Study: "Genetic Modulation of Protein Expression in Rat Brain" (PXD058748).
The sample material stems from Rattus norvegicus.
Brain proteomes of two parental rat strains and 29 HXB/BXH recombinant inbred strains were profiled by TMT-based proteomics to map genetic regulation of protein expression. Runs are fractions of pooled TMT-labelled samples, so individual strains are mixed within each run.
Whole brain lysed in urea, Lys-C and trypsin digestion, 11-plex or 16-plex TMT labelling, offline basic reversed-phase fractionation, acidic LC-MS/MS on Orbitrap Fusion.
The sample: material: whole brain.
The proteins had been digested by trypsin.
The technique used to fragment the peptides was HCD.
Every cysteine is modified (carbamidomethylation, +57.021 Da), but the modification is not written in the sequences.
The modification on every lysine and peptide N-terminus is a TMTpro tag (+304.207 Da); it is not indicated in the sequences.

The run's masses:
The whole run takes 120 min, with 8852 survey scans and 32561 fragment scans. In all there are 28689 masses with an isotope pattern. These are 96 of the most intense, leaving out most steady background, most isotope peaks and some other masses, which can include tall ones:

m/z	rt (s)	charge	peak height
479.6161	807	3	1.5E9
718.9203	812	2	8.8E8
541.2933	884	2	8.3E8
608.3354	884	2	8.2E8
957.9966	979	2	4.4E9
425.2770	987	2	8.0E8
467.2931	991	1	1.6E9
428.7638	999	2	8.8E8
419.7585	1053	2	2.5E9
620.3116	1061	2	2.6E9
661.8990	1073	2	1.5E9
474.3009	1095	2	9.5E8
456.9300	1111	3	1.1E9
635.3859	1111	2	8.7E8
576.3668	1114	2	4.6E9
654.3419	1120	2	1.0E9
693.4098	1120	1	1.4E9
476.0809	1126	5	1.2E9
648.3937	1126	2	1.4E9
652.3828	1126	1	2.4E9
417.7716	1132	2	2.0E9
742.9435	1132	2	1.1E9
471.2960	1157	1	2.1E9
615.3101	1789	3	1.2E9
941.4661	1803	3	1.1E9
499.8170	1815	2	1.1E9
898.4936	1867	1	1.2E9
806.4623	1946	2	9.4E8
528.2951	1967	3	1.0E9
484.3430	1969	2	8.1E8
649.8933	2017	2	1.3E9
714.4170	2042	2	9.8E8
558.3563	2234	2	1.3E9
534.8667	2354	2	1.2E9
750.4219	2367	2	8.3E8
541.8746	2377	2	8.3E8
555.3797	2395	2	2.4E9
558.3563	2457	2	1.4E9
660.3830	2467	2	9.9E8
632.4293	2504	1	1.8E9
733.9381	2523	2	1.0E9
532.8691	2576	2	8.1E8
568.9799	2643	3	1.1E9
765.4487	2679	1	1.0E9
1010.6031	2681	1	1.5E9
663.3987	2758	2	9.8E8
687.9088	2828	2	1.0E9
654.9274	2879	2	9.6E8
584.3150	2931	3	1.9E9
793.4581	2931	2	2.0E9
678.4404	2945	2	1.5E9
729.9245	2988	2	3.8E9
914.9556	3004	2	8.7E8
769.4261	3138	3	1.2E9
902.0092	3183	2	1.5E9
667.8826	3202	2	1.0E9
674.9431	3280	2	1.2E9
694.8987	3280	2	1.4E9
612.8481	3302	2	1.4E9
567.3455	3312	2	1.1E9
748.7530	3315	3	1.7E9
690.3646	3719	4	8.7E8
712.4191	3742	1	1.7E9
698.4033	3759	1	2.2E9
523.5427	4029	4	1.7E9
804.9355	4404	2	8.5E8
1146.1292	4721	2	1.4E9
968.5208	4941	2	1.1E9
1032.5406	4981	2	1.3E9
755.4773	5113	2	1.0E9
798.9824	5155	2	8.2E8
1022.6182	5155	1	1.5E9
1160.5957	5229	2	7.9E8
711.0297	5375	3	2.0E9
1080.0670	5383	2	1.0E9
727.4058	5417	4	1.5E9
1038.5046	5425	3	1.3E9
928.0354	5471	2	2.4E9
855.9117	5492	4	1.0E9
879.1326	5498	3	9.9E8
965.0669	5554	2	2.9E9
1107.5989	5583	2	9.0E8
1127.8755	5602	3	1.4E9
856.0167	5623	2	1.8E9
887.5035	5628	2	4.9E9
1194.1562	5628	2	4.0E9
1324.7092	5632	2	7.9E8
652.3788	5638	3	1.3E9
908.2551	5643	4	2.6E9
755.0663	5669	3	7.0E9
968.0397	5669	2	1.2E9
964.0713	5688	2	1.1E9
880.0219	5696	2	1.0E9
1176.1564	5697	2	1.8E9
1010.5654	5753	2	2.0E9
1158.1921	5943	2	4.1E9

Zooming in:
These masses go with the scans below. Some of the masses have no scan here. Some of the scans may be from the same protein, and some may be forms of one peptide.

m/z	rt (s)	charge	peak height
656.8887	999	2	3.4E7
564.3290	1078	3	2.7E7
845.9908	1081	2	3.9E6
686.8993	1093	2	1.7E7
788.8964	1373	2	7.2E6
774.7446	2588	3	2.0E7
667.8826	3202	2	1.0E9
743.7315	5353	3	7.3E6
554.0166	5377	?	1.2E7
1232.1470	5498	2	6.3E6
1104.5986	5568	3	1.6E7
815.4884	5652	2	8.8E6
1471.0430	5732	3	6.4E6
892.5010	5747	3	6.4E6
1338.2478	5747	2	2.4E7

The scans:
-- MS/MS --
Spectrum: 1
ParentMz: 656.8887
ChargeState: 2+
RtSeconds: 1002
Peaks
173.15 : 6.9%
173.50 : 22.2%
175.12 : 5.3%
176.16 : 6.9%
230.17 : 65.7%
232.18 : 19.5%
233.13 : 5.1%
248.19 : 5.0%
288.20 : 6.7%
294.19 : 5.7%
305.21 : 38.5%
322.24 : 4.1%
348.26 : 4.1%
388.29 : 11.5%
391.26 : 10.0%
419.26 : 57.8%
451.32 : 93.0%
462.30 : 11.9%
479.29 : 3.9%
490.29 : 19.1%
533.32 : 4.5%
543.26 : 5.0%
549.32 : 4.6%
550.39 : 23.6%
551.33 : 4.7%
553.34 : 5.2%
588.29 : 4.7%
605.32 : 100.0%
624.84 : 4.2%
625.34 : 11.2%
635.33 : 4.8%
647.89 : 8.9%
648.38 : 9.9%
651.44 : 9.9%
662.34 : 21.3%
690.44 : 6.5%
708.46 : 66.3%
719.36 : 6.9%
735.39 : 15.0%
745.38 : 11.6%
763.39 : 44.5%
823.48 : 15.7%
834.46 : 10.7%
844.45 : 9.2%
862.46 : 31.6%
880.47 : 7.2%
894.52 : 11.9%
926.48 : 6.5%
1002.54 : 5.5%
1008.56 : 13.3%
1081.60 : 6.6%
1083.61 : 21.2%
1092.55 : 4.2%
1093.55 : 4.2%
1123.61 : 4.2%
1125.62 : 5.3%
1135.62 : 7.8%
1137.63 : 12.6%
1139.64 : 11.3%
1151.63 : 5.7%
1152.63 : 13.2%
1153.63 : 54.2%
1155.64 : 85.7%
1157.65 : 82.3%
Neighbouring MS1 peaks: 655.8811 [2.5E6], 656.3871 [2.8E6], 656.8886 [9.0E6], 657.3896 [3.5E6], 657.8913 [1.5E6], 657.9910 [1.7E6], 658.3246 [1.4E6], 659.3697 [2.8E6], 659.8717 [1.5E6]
Proposed sequence: NADGTVK (0.99)
Source protein: Aldo-keto reductase family 1 member A1 (Akr1a1, P51635)
Ions assigned:
m/z 305.21: whole tag
m/z 391.26: a1
m/z 419.26: b1
m/z 451.32: y1
m/z 462.30: a2
m/z 490.29: b2
m/z 550.39: y2
m/z 588.29: b3-NH3
m/z 605.32: b3
m/z 647.89: precursor-H2O^2
m/z 648.38: precursor-NH3^2
m/z 651.44: y3
m/z 662.34: b4
m/z 690.44: y4-H2O
m/z 708.46: y4
m/z 735.39: a5
m/z 745.38: b5-H2O
m/z 763.39: b5
m/z 823.48: y5
m/z 834.46: a6
m/z 844.45: b6-H2O
m/z 862.46: b6
m/z 894.52: y6

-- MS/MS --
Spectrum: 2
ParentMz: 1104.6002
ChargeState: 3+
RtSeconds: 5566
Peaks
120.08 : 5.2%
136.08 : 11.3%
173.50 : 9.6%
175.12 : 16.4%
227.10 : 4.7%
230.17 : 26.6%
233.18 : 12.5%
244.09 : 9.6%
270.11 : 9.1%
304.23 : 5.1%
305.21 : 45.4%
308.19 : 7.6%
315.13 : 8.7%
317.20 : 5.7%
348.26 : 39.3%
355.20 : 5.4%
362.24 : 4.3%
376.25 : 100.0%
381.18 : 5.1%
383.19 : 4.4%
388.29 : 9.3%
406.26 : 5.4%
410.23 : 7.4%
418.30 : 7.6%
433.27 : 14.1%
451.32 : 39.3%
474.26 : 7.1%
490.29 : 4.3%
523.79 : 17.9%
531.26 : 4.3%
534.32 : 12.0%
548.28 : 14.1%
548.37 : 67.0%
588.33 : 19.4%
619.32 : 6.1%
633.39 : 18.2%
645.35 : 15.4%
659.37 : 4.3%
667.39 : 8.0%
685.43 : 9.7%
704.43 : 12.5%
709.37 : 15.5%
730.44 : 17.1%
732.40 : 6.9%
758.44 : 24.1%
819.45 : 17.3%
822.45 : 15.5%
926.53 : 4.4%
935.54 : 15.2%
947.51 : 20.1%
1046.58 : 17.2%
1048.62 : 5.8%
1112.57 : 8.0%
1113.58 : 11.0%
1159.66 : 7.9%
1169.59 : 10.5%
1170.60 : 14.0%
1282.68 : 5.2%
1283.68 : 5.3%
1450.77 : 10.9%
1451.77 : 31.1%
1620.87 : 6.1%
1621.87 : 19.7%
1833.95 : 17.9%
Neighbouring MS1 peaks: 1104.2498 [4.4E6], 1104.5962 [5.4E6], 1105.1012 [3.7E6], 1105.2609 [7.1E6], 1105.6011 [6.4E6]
Proposed sequence: QTVADQVLVGSYCVFSNQGGLVHPK (0.90)
Source protein: Eukaryotic translation initiation factor 6 (Eif6, Q3KRD8)
Ions assigned:
m/z 120.08: Imm-F
m/z 136.08: Imm-Y
m/z 305.21: whole tag
m/z 315.13: internal ADQ
m/z 433.27: b1
m/z 451.32: y1
m/z 534.32: b2
m/z 548.37: y2
m/z 633.39: b3
m/z 685.43: y3
m/z 704.43: b4
m/z 819.45: b5
m/z 947.51: b6
m/z 1046.58: b7
m/z 1159.66: b8

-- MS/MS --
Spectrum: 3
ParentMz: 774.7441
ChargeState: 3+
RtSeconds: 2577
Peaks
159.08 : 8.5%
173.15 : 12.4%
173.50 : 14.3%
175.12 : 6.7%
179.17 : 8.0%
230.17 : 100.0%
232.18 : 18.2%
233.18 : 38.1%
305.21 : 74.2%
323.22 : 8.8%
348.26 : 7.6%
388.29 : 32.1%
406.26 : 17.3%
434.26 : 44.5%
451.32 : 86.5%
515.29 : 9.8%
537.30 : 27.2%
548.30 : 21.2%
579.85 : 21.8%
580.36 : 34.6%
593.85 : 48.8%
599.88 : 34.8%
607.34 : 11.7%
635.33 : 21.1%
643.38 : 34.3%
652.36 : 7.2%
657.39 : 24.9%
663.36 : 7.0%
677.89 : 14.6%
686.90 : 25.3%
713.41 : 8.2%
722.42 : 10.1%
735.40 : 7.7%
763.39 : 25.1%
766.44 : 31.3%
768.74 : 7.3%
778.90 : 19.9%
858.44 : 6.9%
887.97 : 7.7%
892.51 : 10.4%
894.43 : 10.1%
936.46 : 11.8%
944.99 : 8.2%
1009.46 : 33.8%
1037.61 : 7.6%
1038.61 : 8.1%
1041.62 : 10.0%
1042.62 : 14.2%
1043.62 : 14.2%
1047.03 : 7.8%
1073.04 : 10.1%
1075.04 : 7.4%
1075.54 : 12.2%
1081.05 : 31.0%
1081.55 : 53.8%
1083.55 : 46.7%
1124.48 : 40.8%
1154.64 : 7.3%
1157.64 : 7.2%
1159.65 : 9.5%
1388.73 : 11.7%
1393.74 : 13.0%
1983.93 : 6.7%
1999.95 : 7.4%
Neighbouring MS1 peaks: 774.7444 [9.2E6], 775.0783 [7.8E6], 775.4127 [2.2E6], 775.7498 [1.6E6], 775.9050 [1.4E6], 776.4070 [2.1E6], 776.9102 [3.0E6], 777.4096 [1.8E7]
Proposed sequence: ENSQMDDKWEK (0.99)
Source protein: Vacuolar protein sorting-associated protein 35 (Vps35, A0A8I6AI89)
Ions assigned:
m/z 305.21: whole tag
m/z 406.26: a1
m/z 434.26: b1
m/z 451.32: y1
m/z 548.30: b2
m/z 580.36: y2
m/z 599.88: y4^2
m/z 607.34: a3
m/z 635.33: b3
m/z 657.39: y5^2
m/z 663.36: internal DDK
m/z 735.40: a4
m/z 763.39: b4
m/z 766.44: y3
m/z 768.74: precursor-H2O^3
m/z 778.90: b8^2
m/z 887.97: y9^2
m/z 894.43: b5
m/z 936.46: b10^2
m/z 944.99: y10^2
m/z 1009.46: b6
m/z 1124.48: b7

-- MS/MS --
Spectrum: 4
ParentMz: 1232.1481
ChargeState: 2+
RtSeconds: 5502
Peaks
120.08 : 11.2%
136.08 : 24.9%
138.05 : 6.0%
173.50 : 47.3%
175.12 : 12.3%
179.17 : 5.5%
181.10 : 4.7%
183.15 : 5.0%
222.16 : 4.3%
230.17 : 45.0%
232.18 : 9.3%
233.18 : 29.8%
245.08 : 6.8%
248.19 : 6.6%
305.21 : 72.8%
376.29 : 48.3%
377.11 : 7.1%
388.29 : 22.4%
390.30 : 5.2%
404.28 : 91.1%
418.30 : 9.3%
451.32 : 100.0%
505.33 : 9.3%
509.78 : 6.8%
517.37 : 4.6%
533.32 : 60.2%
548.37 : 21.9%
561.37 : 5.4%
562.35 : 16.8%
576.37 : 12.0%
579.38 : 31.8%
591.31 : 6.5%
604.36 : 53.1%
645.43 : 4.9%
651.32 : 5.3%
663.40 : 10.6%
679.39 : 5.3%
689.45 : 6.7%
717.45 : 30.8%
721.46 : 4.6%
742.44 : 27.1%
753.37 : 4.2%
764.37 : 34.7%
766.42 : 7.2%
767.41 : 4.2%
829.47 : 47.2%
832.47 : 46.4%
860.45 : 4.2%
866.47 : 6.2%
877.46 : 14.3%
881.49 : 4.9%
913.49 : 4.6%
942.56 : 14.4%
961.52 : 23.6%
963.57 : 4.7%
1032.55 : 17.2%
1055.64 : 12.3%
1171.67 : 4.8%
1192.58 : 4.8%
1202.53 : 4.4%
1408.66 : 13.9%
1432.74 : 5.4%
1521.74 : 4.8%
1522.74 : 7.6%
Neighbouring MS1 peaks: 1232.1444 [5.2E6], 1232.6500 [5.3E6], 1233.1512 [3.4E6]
Proposed sequence: VEALDEACTDLLSYQK (0.99)
Source protein: Phosphorylase b kinase regulatory subunit alpha, skeletal muscle isoform (Phka1, Q64649)
Ions assigned:
m/z 136.08: Imm-Y
m/z 245.08: internal DE
m/z 305.21: whole tag
m/z 376.29: a1
m/z 377.11: internal CTD
m/z 404.28: b1
m/z 451.32: y1
m/z 505.33: a2
m/z 533.32: b2
m/z 561.37: y2-H2O
m/z 562.35: y2-NH3
m/z 576.37: a3
m/z 579.38: y2
m/z 604.36: b3
m/z 689.45: a4
m/z 717.45: b4
m/z 742.44: y3
m/z 829.47: y4
m/z 832.47: b5
m/z 942.56: y5
m/z 961.52: b6
m/z 1032.55: b7
m/z 1055.64: y6
m/z 1192.58: b8
m/z 1408.66: b10
m/z 1521.74: b11
m/z 1522.74: b11 isotope

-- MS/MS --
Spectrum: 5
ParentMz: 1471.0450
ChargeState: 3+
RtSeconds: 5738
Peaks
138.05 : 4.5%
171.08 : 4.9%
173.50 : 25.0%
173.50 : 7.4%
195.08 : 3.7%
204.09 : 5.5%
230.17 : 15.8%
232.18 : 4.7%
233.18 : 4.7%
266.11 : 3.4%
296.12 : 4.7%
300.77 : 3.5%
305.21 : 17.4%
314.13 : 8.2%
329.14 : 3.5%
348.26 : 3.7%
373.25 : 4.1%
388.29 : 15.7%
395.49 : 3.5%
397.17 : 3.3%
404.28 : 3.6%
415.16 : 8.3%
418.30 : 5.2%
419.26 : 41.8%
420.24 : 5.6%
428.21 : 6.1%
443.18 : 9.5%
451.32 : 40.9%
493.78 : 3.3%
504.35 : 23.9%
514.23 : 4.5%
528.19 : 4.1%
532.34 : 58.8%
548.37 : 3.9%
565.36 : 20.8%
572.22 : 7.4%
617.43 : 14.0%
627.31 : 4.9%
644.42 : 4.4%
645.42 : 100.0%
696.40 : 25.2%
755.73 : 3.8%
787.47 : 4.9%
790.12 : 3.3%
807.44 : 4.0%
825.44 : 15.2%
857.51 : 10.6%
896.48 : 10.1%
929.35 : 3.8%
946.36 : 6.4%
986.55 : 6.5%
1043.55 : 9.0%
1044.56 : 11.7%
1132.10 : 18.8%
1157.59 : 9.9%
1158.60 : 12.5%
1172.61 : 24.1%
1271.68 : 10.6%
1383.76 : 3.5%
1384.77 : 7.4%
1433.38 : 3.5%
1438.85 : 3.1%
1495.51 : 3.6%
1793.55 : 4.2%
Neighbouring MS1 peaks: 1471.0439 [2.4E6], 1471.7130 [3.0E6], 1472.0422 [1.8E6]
Proposed sequence: NILPDEGEPTDEETTGDISDSM[+15.9949]DFVLLNFAEMNK (0.90)
Source protein: Vacuolar protein sorting-associated protein 35 (Vps35, A0A8I6AI89)
Ions assigned:
m/z 296.12: internal PTD-H2O
m/z 305.21: whole tag
m/z 314.13: internal PTD
m/z 419.26: b1
m/z 443.18: internal EPTD
m/z 451.32: y1
m/z 504.35: a2
m/z 528.19: internal PDEGE
m/z 532.34: b2
m/z 565.36: y2
m/z 572.22: internal PTDEE
m/z 617.43: a3
m/z 645.42: b3
m/z 696.40: y3
m/z 807.44: y4-H2O
m/z 825.44: y4
m/z 857.51: b5
m/z 896.48: y5
m/z 986.55: b6
m/z 1157.59: y7
m/z 1158.60: y7 isotope
m/z 1172.61: b8
m/z 1383.76: y9

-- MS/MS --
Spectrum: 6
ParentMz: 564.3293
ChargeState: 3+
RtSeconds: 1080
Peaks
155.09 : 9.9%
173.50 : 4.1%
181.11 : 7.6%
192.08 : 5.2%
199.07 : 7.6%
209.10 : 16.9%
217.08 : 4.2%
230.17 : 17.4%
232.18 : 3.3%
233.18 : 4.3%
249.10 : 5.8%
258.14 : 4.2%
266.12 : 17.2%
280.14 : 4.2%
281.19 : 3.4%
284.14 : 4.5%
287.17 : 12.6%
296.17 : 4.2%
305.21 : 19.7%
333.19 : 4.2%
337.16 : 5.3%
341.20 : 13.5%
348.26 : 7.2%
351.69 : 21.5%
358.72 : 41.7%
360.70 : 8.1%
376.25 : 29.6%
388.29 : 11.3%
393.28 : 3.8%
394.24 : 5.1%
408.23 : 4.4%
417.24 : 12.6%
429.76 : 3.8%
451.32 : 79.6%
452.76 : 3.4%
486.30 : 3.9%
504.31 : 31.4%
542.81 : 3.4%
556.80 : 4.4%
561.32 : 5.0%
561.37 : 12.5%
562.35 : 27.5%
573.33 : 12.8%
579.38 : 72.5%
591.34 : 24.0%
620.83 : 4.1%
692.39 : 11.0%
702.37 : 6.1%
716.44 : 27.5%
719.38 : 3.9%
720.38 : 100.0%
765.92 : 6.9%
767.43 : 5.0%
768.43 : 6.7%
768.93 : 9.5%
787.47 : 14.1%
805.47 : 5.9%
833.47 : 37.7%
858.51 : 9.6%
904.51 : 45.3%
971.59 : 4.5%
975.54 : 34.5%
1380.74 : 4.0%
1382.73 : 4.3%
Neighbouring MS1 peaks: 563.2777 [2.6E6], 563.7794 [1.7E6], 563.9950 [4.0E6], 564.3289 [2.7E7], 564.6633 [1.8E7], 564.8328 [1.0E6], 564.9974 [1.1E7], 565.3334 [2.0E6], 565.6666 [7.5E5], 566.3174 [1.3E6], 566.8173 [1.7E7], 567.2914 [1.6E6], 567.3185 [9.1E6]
Proposed sequence: AQSELAAHQK (0.99)
Source protein: Proteasome subunit alpha type-1 (Psma1, P18420)
Ions assigned:
m/z 181.11: internal AH-CO
m/z 199.07: internal SE-H2O
m/z 209.10: internal AH
m/z 217.08: internal SE
m/z 266.12: internal HQ
m/z 280.14: internal AAH
m/z 305.21: whole tag
m/z 337.16: internal AHQ
m/z 348.26: a1
m/z 358.72: y3^2
m/z 376.25: b1
m/z 394.24: y4^2
m/z 429.76: y5^2
m/z 451.32: y1
m/z 486.30: y6^2
m/z 504.31: b2
m/z 556.80: b8^2
m/z 561.37: y2-H2O
m/z 562.35: y2-NH3
m/z 573.33: b3-H2O
m/z 579.38: y2
m/z 591.34: b3
m/z 620.83: b9^2
m/z 692.39: a4
m/z 702.37: b4-H2O
m/z 716.44: y3
m/z 720.38: b4
m/z 787.47: y4
m/z 805.47: a5
m/z 833.47: b5
m/z 858.51: y5
m/z 904.51: b6
m/z 971.59: y6
m/z 975.54: b7

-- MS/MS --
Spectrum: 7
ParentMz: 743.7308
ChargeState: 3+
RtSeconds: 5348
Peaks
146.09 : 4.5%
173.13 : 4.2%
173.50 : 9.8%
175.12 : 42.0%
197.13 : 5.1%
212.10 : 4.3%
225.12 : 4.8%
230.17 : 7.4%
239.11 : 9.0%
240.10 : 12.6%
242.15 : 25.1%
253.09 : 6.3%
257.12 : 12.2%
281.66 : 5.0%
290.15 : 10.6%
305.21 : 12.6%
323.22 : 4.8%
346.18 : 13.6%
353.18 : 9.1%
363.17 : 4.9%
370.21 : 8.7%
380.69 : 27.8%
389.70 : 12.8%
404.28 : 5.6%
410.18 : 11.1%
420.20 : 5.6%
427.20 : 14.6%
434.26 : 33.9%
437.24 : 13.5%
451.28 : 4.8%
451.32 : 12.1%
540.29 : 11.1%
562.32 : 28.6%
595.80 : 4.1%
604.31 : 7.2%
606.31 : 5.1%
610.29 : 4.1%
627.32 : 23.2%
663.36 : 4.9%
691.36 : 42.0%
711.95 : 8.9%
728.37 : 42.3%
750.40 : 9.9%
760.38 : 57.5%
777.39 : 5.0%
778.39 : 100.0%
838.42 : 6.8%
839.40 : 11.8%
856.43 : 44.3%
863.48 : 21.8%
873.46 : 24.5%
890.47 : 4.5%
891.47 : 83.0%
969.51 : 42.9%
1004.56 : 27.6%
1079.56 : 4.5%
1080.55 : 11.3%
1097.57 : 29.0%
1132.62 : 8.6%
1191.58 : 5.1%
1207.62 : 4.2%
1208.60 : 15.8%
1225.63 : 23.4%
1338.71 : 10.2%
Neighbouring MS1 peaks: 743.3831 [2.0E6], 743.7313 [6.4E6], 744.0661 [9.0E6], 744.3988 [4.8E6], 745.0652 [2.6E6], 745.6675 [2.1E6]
Proposed sequence: EQESIIQQLQTSLHDR (0.99)
Source protein: Myomegalin (Pde4dip, Q9WUJ3)
Ions assigned:
m/z 175.12: y1
m/z 242.15: internal IQ
m/z 253.09: internal HD
m/z 257.12: internal QQ
m/z 290.15: y2
m/z 305.21: whole tag
m/z 370.21: internal IQQ
m/z 410.18: y3-NH3
m/z 420.20: y7-NH3^2
m/z 427.20: y3
m/z 434.26: b1
m/z 540.29: y4
m/z 562.32: b2
m/z 604.31: y10-H2O^2
m/z 610.29: y5-NH3
m/z 627.32: y5
m/z 663.36: a3
m/z 691.36: b3
m/z 728.37: y6
m/z 750.40: a4
m/z 760.38: b4-H2O
m/z 778.39: b4
m/z 838.42: y7-H2O
m/z 839.40: y7-NH3
m/z 856.43: y7
m/z 863.48: a5
m/z 873.46: b5-H2O
m/z 891.47: b5
m/z 969.51: y8
m/z 1004.56: b6
m/z 1079.56: y9-H2O
m/z 1080.55: y9-NH3
m/z 1097.57: y9
m/z 1132.62: b7
m/z 1207.62: y10-H2O
m/z 1208.60: y10-NH3
m/z 1225.63: y10
m/z 1338.71: y11

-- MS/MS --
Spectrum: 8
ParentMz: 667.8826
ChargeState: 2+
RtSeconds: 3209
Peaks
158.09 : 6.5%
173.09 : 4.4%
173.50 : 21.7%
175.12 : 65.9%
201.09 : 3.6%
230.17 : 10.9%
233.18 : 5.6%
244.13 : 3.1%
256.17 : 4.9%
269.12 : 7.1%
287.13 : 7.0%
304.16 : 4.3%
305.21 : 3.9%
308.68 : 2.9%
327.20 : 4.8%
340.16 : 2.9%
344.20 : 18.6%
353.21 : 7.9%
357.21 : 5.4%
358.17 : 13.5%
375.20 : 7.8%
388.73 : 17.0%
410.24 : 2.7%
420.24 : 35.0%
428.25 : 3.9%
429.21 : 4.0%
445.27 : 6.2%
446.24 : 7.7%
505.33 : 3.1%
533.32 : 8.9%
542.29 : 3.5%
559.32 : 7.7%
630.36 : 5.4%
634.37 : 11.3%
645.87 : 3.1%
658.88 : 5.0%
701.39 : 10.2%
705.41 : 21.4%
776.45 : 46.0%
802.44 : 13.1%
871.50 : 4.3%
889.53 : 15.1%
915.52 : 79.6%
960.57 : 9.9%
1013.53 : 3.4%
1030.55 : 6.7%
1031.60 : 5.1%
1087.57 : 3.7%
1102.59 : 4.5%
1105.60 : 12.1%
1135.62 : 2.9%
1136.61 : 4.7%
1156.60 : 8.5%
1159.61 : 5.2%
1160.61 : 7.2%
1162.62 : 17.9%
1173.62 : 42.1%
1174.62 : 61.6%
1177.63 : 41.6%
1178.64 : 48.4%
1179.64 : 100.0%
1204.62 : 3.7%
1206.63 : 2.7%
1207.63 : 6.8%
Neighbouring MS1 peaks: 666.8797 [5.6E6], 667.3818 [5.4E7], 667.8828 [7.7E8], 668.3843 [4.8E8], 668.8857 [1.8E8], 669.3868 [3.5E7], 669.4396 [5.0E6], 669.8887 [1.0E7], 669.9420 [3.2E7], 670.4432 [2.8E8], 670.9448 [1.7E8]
Proposed sequence: DITAALAAER (0.99)
Source protein: Dynamin-1 (Dnm1, P21575)
Ions assigned:
m/z 158.09: y1-NH3
m/z 173.09: internal TA
m/z 175.12: y1
m/z 201.09: internal AE
m/z 244.13: internal TAA
m/z 256.17: internal AAL
m/z 287.13: y2-NH3
m/z 304.16: y2
m/z 305.21: whole tag
m/z 327.20: internal AALA
m/z 357.21: internal ITAA
m/z 358.17: y3-NH3
m/z 375.20: y3
m/z 420.24: b1
m/z 429.21: y4-NH3
m/z 446.24: y4
m/z 505.33: a2
m/z 533.32: b2
m/z 542.29: y5-NH3
m/z 559.32: y5
m/z 630.36: y6
m/z 634.37: b3
m/z 658.88: precursor-H2O^2
m/z 701.39: y7
m/z 705.41: b4
m/z 776.45: b5
m/z 802.44: y8
m/z 889.53: b6
m/z 915.52: y9
m/z 960.57: b7
m/z 1031.60: b8

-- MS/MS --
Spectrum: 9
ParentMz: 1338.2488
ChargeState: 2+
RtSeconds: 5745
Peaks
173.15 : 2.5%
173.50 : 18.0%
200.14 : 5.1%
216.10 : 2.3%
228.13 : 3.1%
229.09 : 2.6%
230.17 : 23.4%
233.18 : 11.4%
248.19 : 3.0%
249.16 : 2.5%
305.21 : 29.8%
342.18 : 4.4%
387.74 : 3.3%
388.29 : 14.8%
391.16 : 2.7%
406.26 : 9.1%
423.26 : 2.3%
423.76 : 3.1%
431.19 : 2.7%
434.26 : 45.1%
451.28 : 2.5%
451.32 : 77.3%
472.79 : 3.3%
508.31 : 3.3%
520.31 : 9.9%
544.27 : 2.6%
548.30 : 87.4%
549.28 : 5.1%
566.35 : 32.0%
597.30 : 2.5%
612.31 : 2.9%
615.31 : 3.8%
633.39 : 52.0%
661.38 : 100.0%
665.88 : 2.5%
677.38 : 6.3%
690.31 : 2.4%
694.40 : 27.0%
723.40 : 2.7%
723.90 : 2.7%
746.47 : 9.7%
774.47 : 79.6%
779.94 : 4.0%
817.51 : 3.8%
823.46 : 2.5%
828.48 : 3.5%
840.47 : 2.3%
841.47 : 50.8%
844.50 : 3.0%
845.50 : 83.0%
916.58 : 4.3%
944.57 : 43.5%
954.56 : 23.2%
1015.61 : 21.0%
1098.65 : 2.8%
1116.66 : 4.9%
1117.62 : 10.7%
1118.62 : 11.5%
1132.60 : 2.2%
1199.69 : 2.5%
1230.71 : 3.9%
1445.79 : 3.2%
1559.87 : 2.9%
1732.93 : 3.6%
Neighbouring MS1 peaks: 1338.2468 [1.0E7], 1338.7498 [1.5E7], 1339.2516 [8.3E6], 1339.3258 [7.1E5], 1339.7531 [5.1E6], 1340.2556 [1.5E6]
Proposed sequence: ENIIAVATTNNLYIFQDK (0.99)
Source protein: Serine/threonine-protein phosphatase 2A 55 kDa regulatory subunit B alpha isoform (Ppp2r2a, P36876)
Ions assigned:
m/z 200.14: internal NI-CO
m/z 216.10: internal TN
m/z 228.13: internal NI
m/z 229.09: internal NN
m/z 305.21: whole tag
m/z 342.18: internal NNL
m/z 391.16: internal FQD
m/z 406.26: a1
m/z 431.19: internal TTNN
m/z 434.26: b1
m/z 451.32: y1
m/z 520.31: a2
m/z 548.30: b2
m/z 566.35: y2
m/z 633.39: a3
m/z 661.38: b3
m/z 677.38: y3-NH3
m/z 694.40: y3
m/z 746.47: a4
m/z 774.47: b4
m/z 817.51: a5
m/z 823.46: y4-H2O
m/z 828.48: b5-NH3
m/z 841.47: y4
m/z 845.50: b5
m/z 916.58: a6
m/z 944.57: b6
m/z 954.56: y5
m/z 1015.61: b7
m/z 1098.65: b8-H2O
m/z 1116.66: b8
m/z 1117.62: y6
m/z 1118.62: y6 isotope
m/z 1199.69: b9-H2O
m/z 1230.71: y7
m/z 1445.79: b11

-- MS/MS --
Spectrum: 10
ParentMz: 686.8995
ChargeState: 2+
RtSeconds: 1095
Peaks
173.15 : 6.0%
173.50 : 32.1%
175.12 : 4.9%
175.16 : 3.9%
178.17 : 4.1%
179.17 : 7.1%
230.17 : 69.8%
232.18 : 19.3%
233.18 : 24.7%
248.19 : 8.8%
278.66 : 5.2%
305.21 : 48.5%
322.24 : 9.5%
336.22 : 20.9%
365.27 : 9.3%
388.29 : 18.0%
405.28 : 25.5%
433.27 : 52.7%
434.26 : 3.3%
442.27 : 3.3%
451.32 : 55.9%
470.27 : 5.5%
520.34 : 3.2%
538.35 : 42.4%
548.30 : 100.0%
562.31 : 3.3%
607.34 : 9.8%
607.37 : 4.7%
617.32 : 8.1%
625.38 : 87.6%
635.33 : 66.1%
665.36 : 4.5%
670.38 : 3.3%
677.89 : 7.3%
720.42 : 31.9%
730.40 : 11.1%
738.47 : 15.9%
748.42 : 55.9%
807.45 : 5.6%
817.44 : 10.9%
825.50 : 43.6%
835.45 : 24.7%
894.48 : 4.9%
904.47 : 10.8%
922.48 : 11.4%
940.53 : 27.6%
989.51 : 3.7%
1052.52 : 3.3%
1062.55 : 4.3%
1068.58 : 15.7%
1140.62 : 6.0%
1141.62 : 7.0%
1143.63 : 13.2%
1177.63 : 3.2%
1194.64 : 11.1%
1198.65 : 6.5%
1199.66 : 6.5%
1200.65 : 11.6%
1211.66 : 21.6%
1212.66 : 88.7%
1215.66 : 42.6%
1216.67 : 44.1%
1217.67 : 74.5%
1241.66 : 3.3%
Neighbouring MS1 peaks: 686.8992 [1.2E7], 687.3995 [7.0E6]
Proposed sequence: QDSISSK (0.90)
Source protein: Afamin (Afm, P36953)
Ions assigned:
m/z 305.21: whole tag
m/z 405.28: a1
m/z 433.27: b1
m/z 451.32: y1
m/z 520.34: y2-H2O
m/z 538.35: y2
m/z 548.30: b2
m/z 607.34: a3
m/z 607.37: y3-H2O
m/z 617.32: b3-H2O
m/z 625.38: y3
m/z 635.33: b3
m/z 677.89: precursor-H2O^2
m/z 720.42: a4
m/z 730.40: b4-H2O
m/z 738.47: y4
m/z 748.42: b4
m/z 807.45: a5
m/z 817.44: b5-H2O
m/z 825.50: y5
m/z 835.45: b5
m/z 894.48: a6
m/z 904.47: b6-H2O
m/z 922.48: b6
m/z 940.53: y6

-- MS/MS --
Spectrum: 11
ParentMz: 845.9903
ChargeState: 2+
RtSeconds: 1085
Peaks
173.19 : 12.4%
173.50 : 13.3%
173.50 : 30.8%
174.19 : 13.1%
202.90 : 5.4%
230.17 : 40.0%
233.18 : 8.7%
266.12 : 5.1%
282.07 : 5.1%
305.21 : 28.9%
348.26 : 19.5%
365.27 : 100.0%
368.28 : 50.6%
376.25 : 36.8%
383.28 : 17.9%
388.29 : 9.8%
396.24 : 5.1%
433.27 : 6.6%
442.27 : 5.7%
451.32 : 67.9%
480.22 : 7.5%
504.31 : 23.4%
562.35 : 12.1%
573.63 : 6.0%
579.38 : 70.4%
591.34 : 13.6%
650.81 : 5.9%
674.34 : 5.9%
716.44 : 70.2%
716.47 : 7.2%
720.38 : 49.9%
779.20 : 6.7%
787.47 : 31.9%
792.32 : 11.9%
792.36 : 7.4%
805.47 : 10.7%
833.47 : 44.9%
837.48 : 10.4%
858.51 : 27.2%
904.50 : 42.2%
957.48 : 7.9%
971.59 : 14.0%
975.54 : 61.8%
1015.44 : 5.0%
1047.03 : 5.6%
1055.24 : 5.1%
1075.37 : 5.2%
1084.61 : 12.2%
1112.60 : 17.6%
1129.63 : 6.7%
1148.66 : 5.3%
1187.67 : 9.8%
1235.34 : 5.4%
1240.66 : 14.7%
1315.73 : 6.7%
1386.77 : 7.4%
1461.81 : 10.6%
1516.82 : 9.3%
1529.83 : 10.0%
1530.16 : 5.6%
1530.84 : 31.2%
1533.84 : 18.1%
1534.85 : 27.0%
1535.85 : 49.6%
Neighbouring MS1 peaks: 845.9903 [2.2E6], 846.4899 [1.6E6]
Same neutral mass as scan 6, at another charge and at about the same time. Shared peaks include scan 6's b6, b7, y1, y2, y3, y4, y5 and y6.
Proposed sequence: AQSELAAHQK (0.99)
Source protein: Proteasome subunit alpha type-1 (Psma1, P18420)
Ions assigned:
m/z 266.12: internal HQ
m/z 305.21: whole tag
m/z 348.26: a1
m/z 376.25: b1
m/z 451.32: y1
m/z 504.31: b2
m/z 562.35: y2-NH3
m/z 579.38: y2
m/z 591.34: b3
m/z 716.44: y3
m/z 720.38: b4
m/z 787.47: y4
m/z 805.47: a5
m/z 833.47: b5
m/z 837.48: precursor-NH3^2
m/z 858.51: y5
m/z 904.50: b6
m/z 971.59: y6
m/z 975.54: b7
m/z 1084.61: a8
m/z 1112.60: b8
m/z 1187.67: y8
m/z 1240.66: b9
m/z 1315.73: y9

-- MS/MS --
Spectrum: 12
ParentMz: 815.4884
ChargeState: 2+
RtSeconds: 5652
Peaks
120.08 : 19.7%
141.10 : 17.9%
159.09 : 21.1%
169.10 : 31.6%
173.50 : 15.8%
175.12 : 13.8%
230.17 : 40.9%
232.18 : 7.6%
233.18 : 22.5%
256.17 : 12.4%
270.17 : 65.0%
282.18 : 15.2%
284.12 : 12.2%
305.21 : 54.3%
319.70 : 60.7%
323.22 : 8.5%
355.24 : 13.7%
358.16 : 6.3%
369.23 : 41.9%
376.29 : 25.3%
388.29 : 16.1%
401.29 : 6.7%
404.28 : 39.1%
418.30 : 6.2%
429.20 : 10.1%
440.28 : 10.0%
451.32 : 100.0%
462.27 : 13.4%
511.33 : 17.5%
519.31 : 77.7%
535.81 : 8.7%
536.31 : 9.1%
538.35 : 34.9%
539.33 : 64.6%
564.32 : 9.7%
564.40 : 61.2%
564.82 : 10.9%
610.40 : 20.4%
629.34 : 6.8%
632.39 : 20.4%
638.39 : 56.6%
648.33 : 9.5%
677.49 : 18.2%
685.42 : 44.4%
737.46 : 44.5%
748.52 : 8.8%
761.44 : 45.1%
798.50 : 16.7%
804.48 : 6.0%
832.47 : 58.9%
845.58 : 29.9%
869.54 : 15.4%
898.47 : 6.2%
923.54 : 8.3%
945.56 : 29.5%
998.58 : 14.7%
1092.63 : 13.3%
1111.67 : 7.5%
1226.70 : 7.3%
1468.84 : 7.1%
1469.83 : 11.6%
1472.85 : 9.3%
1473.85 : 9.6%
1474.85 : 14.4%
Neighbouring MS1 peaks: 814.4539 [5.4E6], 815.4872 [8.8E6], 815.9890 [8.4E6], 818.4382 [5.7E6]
Proposed sequence: VDIEAIFSK (0.99)
Source protein: RALY RNA binding protein-like (Ralyl, D3ZW44)
Ions assigned:
m/z 120.08: Imm-F
m/z 305.21: whole tag
m/z 358.16: internal DIE
m/z 376.29: a1
m/z 404.28: b1
m/z 429.20: internal DIEA
m/z 451.32: y1
m/z 519.31: b2
m/z 538.35: y2
m/z 632.39: b3
m/z 685.42: y3
m/z 761.44: b4
m/z 798.50: y4
m/z 804.48: a5
m/z 832.47: b5
m/z 869.54: y5
m/z 945.56: b6
m/z 998.58: y6
m/z 1092.63: b7
m/z 1111.67: y7
m/z 1226.70: y8

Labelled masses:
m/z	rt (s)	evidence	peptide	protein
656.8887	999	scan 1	NADGTVK	Akr1a1
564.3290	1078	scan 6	AQSELAAHQK	Psma1
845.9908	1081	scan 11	AQSELAAHQK	Psma1
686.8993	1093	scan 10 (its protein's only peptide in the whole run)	QDSISSK	Afm (rests on one peptide)
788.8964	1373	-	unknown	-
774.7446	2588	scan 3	ENSQMDDKWEK	Vps35
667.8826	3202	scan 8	DITAALAAER	Dnm1
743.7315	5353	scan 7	EQESIIQQLQTSLHDR	Pde4dip
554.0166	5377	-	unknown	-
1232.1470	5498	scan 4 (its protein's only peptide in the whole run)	VEALDEACTDLLSYQK	Phka1 (rests on one peptide)
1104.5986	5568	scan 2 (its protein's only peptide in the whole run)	QTVADQVLVGSYCVFSNQGGLVHPK	Eif6 (rests on one peptide)
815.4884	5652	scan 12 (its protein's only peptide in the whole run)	VDIEAIFSK	Ralyl (rests on one peptide)
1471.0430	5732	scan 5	NILPDEGEPTDEETTGDISDSM[+15.9949]DFVLLNFAEMNK	Vps35
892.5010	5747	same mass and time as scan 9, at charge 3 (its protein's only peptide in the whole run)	ENIIAVATTNNLYIFQDK	Ppp2r2a (rests on one peptide)
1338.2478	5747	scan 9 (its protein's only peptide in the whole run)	ENIIAVATTNNLYIFQDK	Ppp2r2a (rests on one peptide)

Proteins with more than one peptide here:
- Scans 3 and 5: 2 peptides of Vacuolar protein sorting-associated protein 35 (Vps35, A0A8I6AI89). These scans cover residues 159-192 and 545-555 of its 796 residues.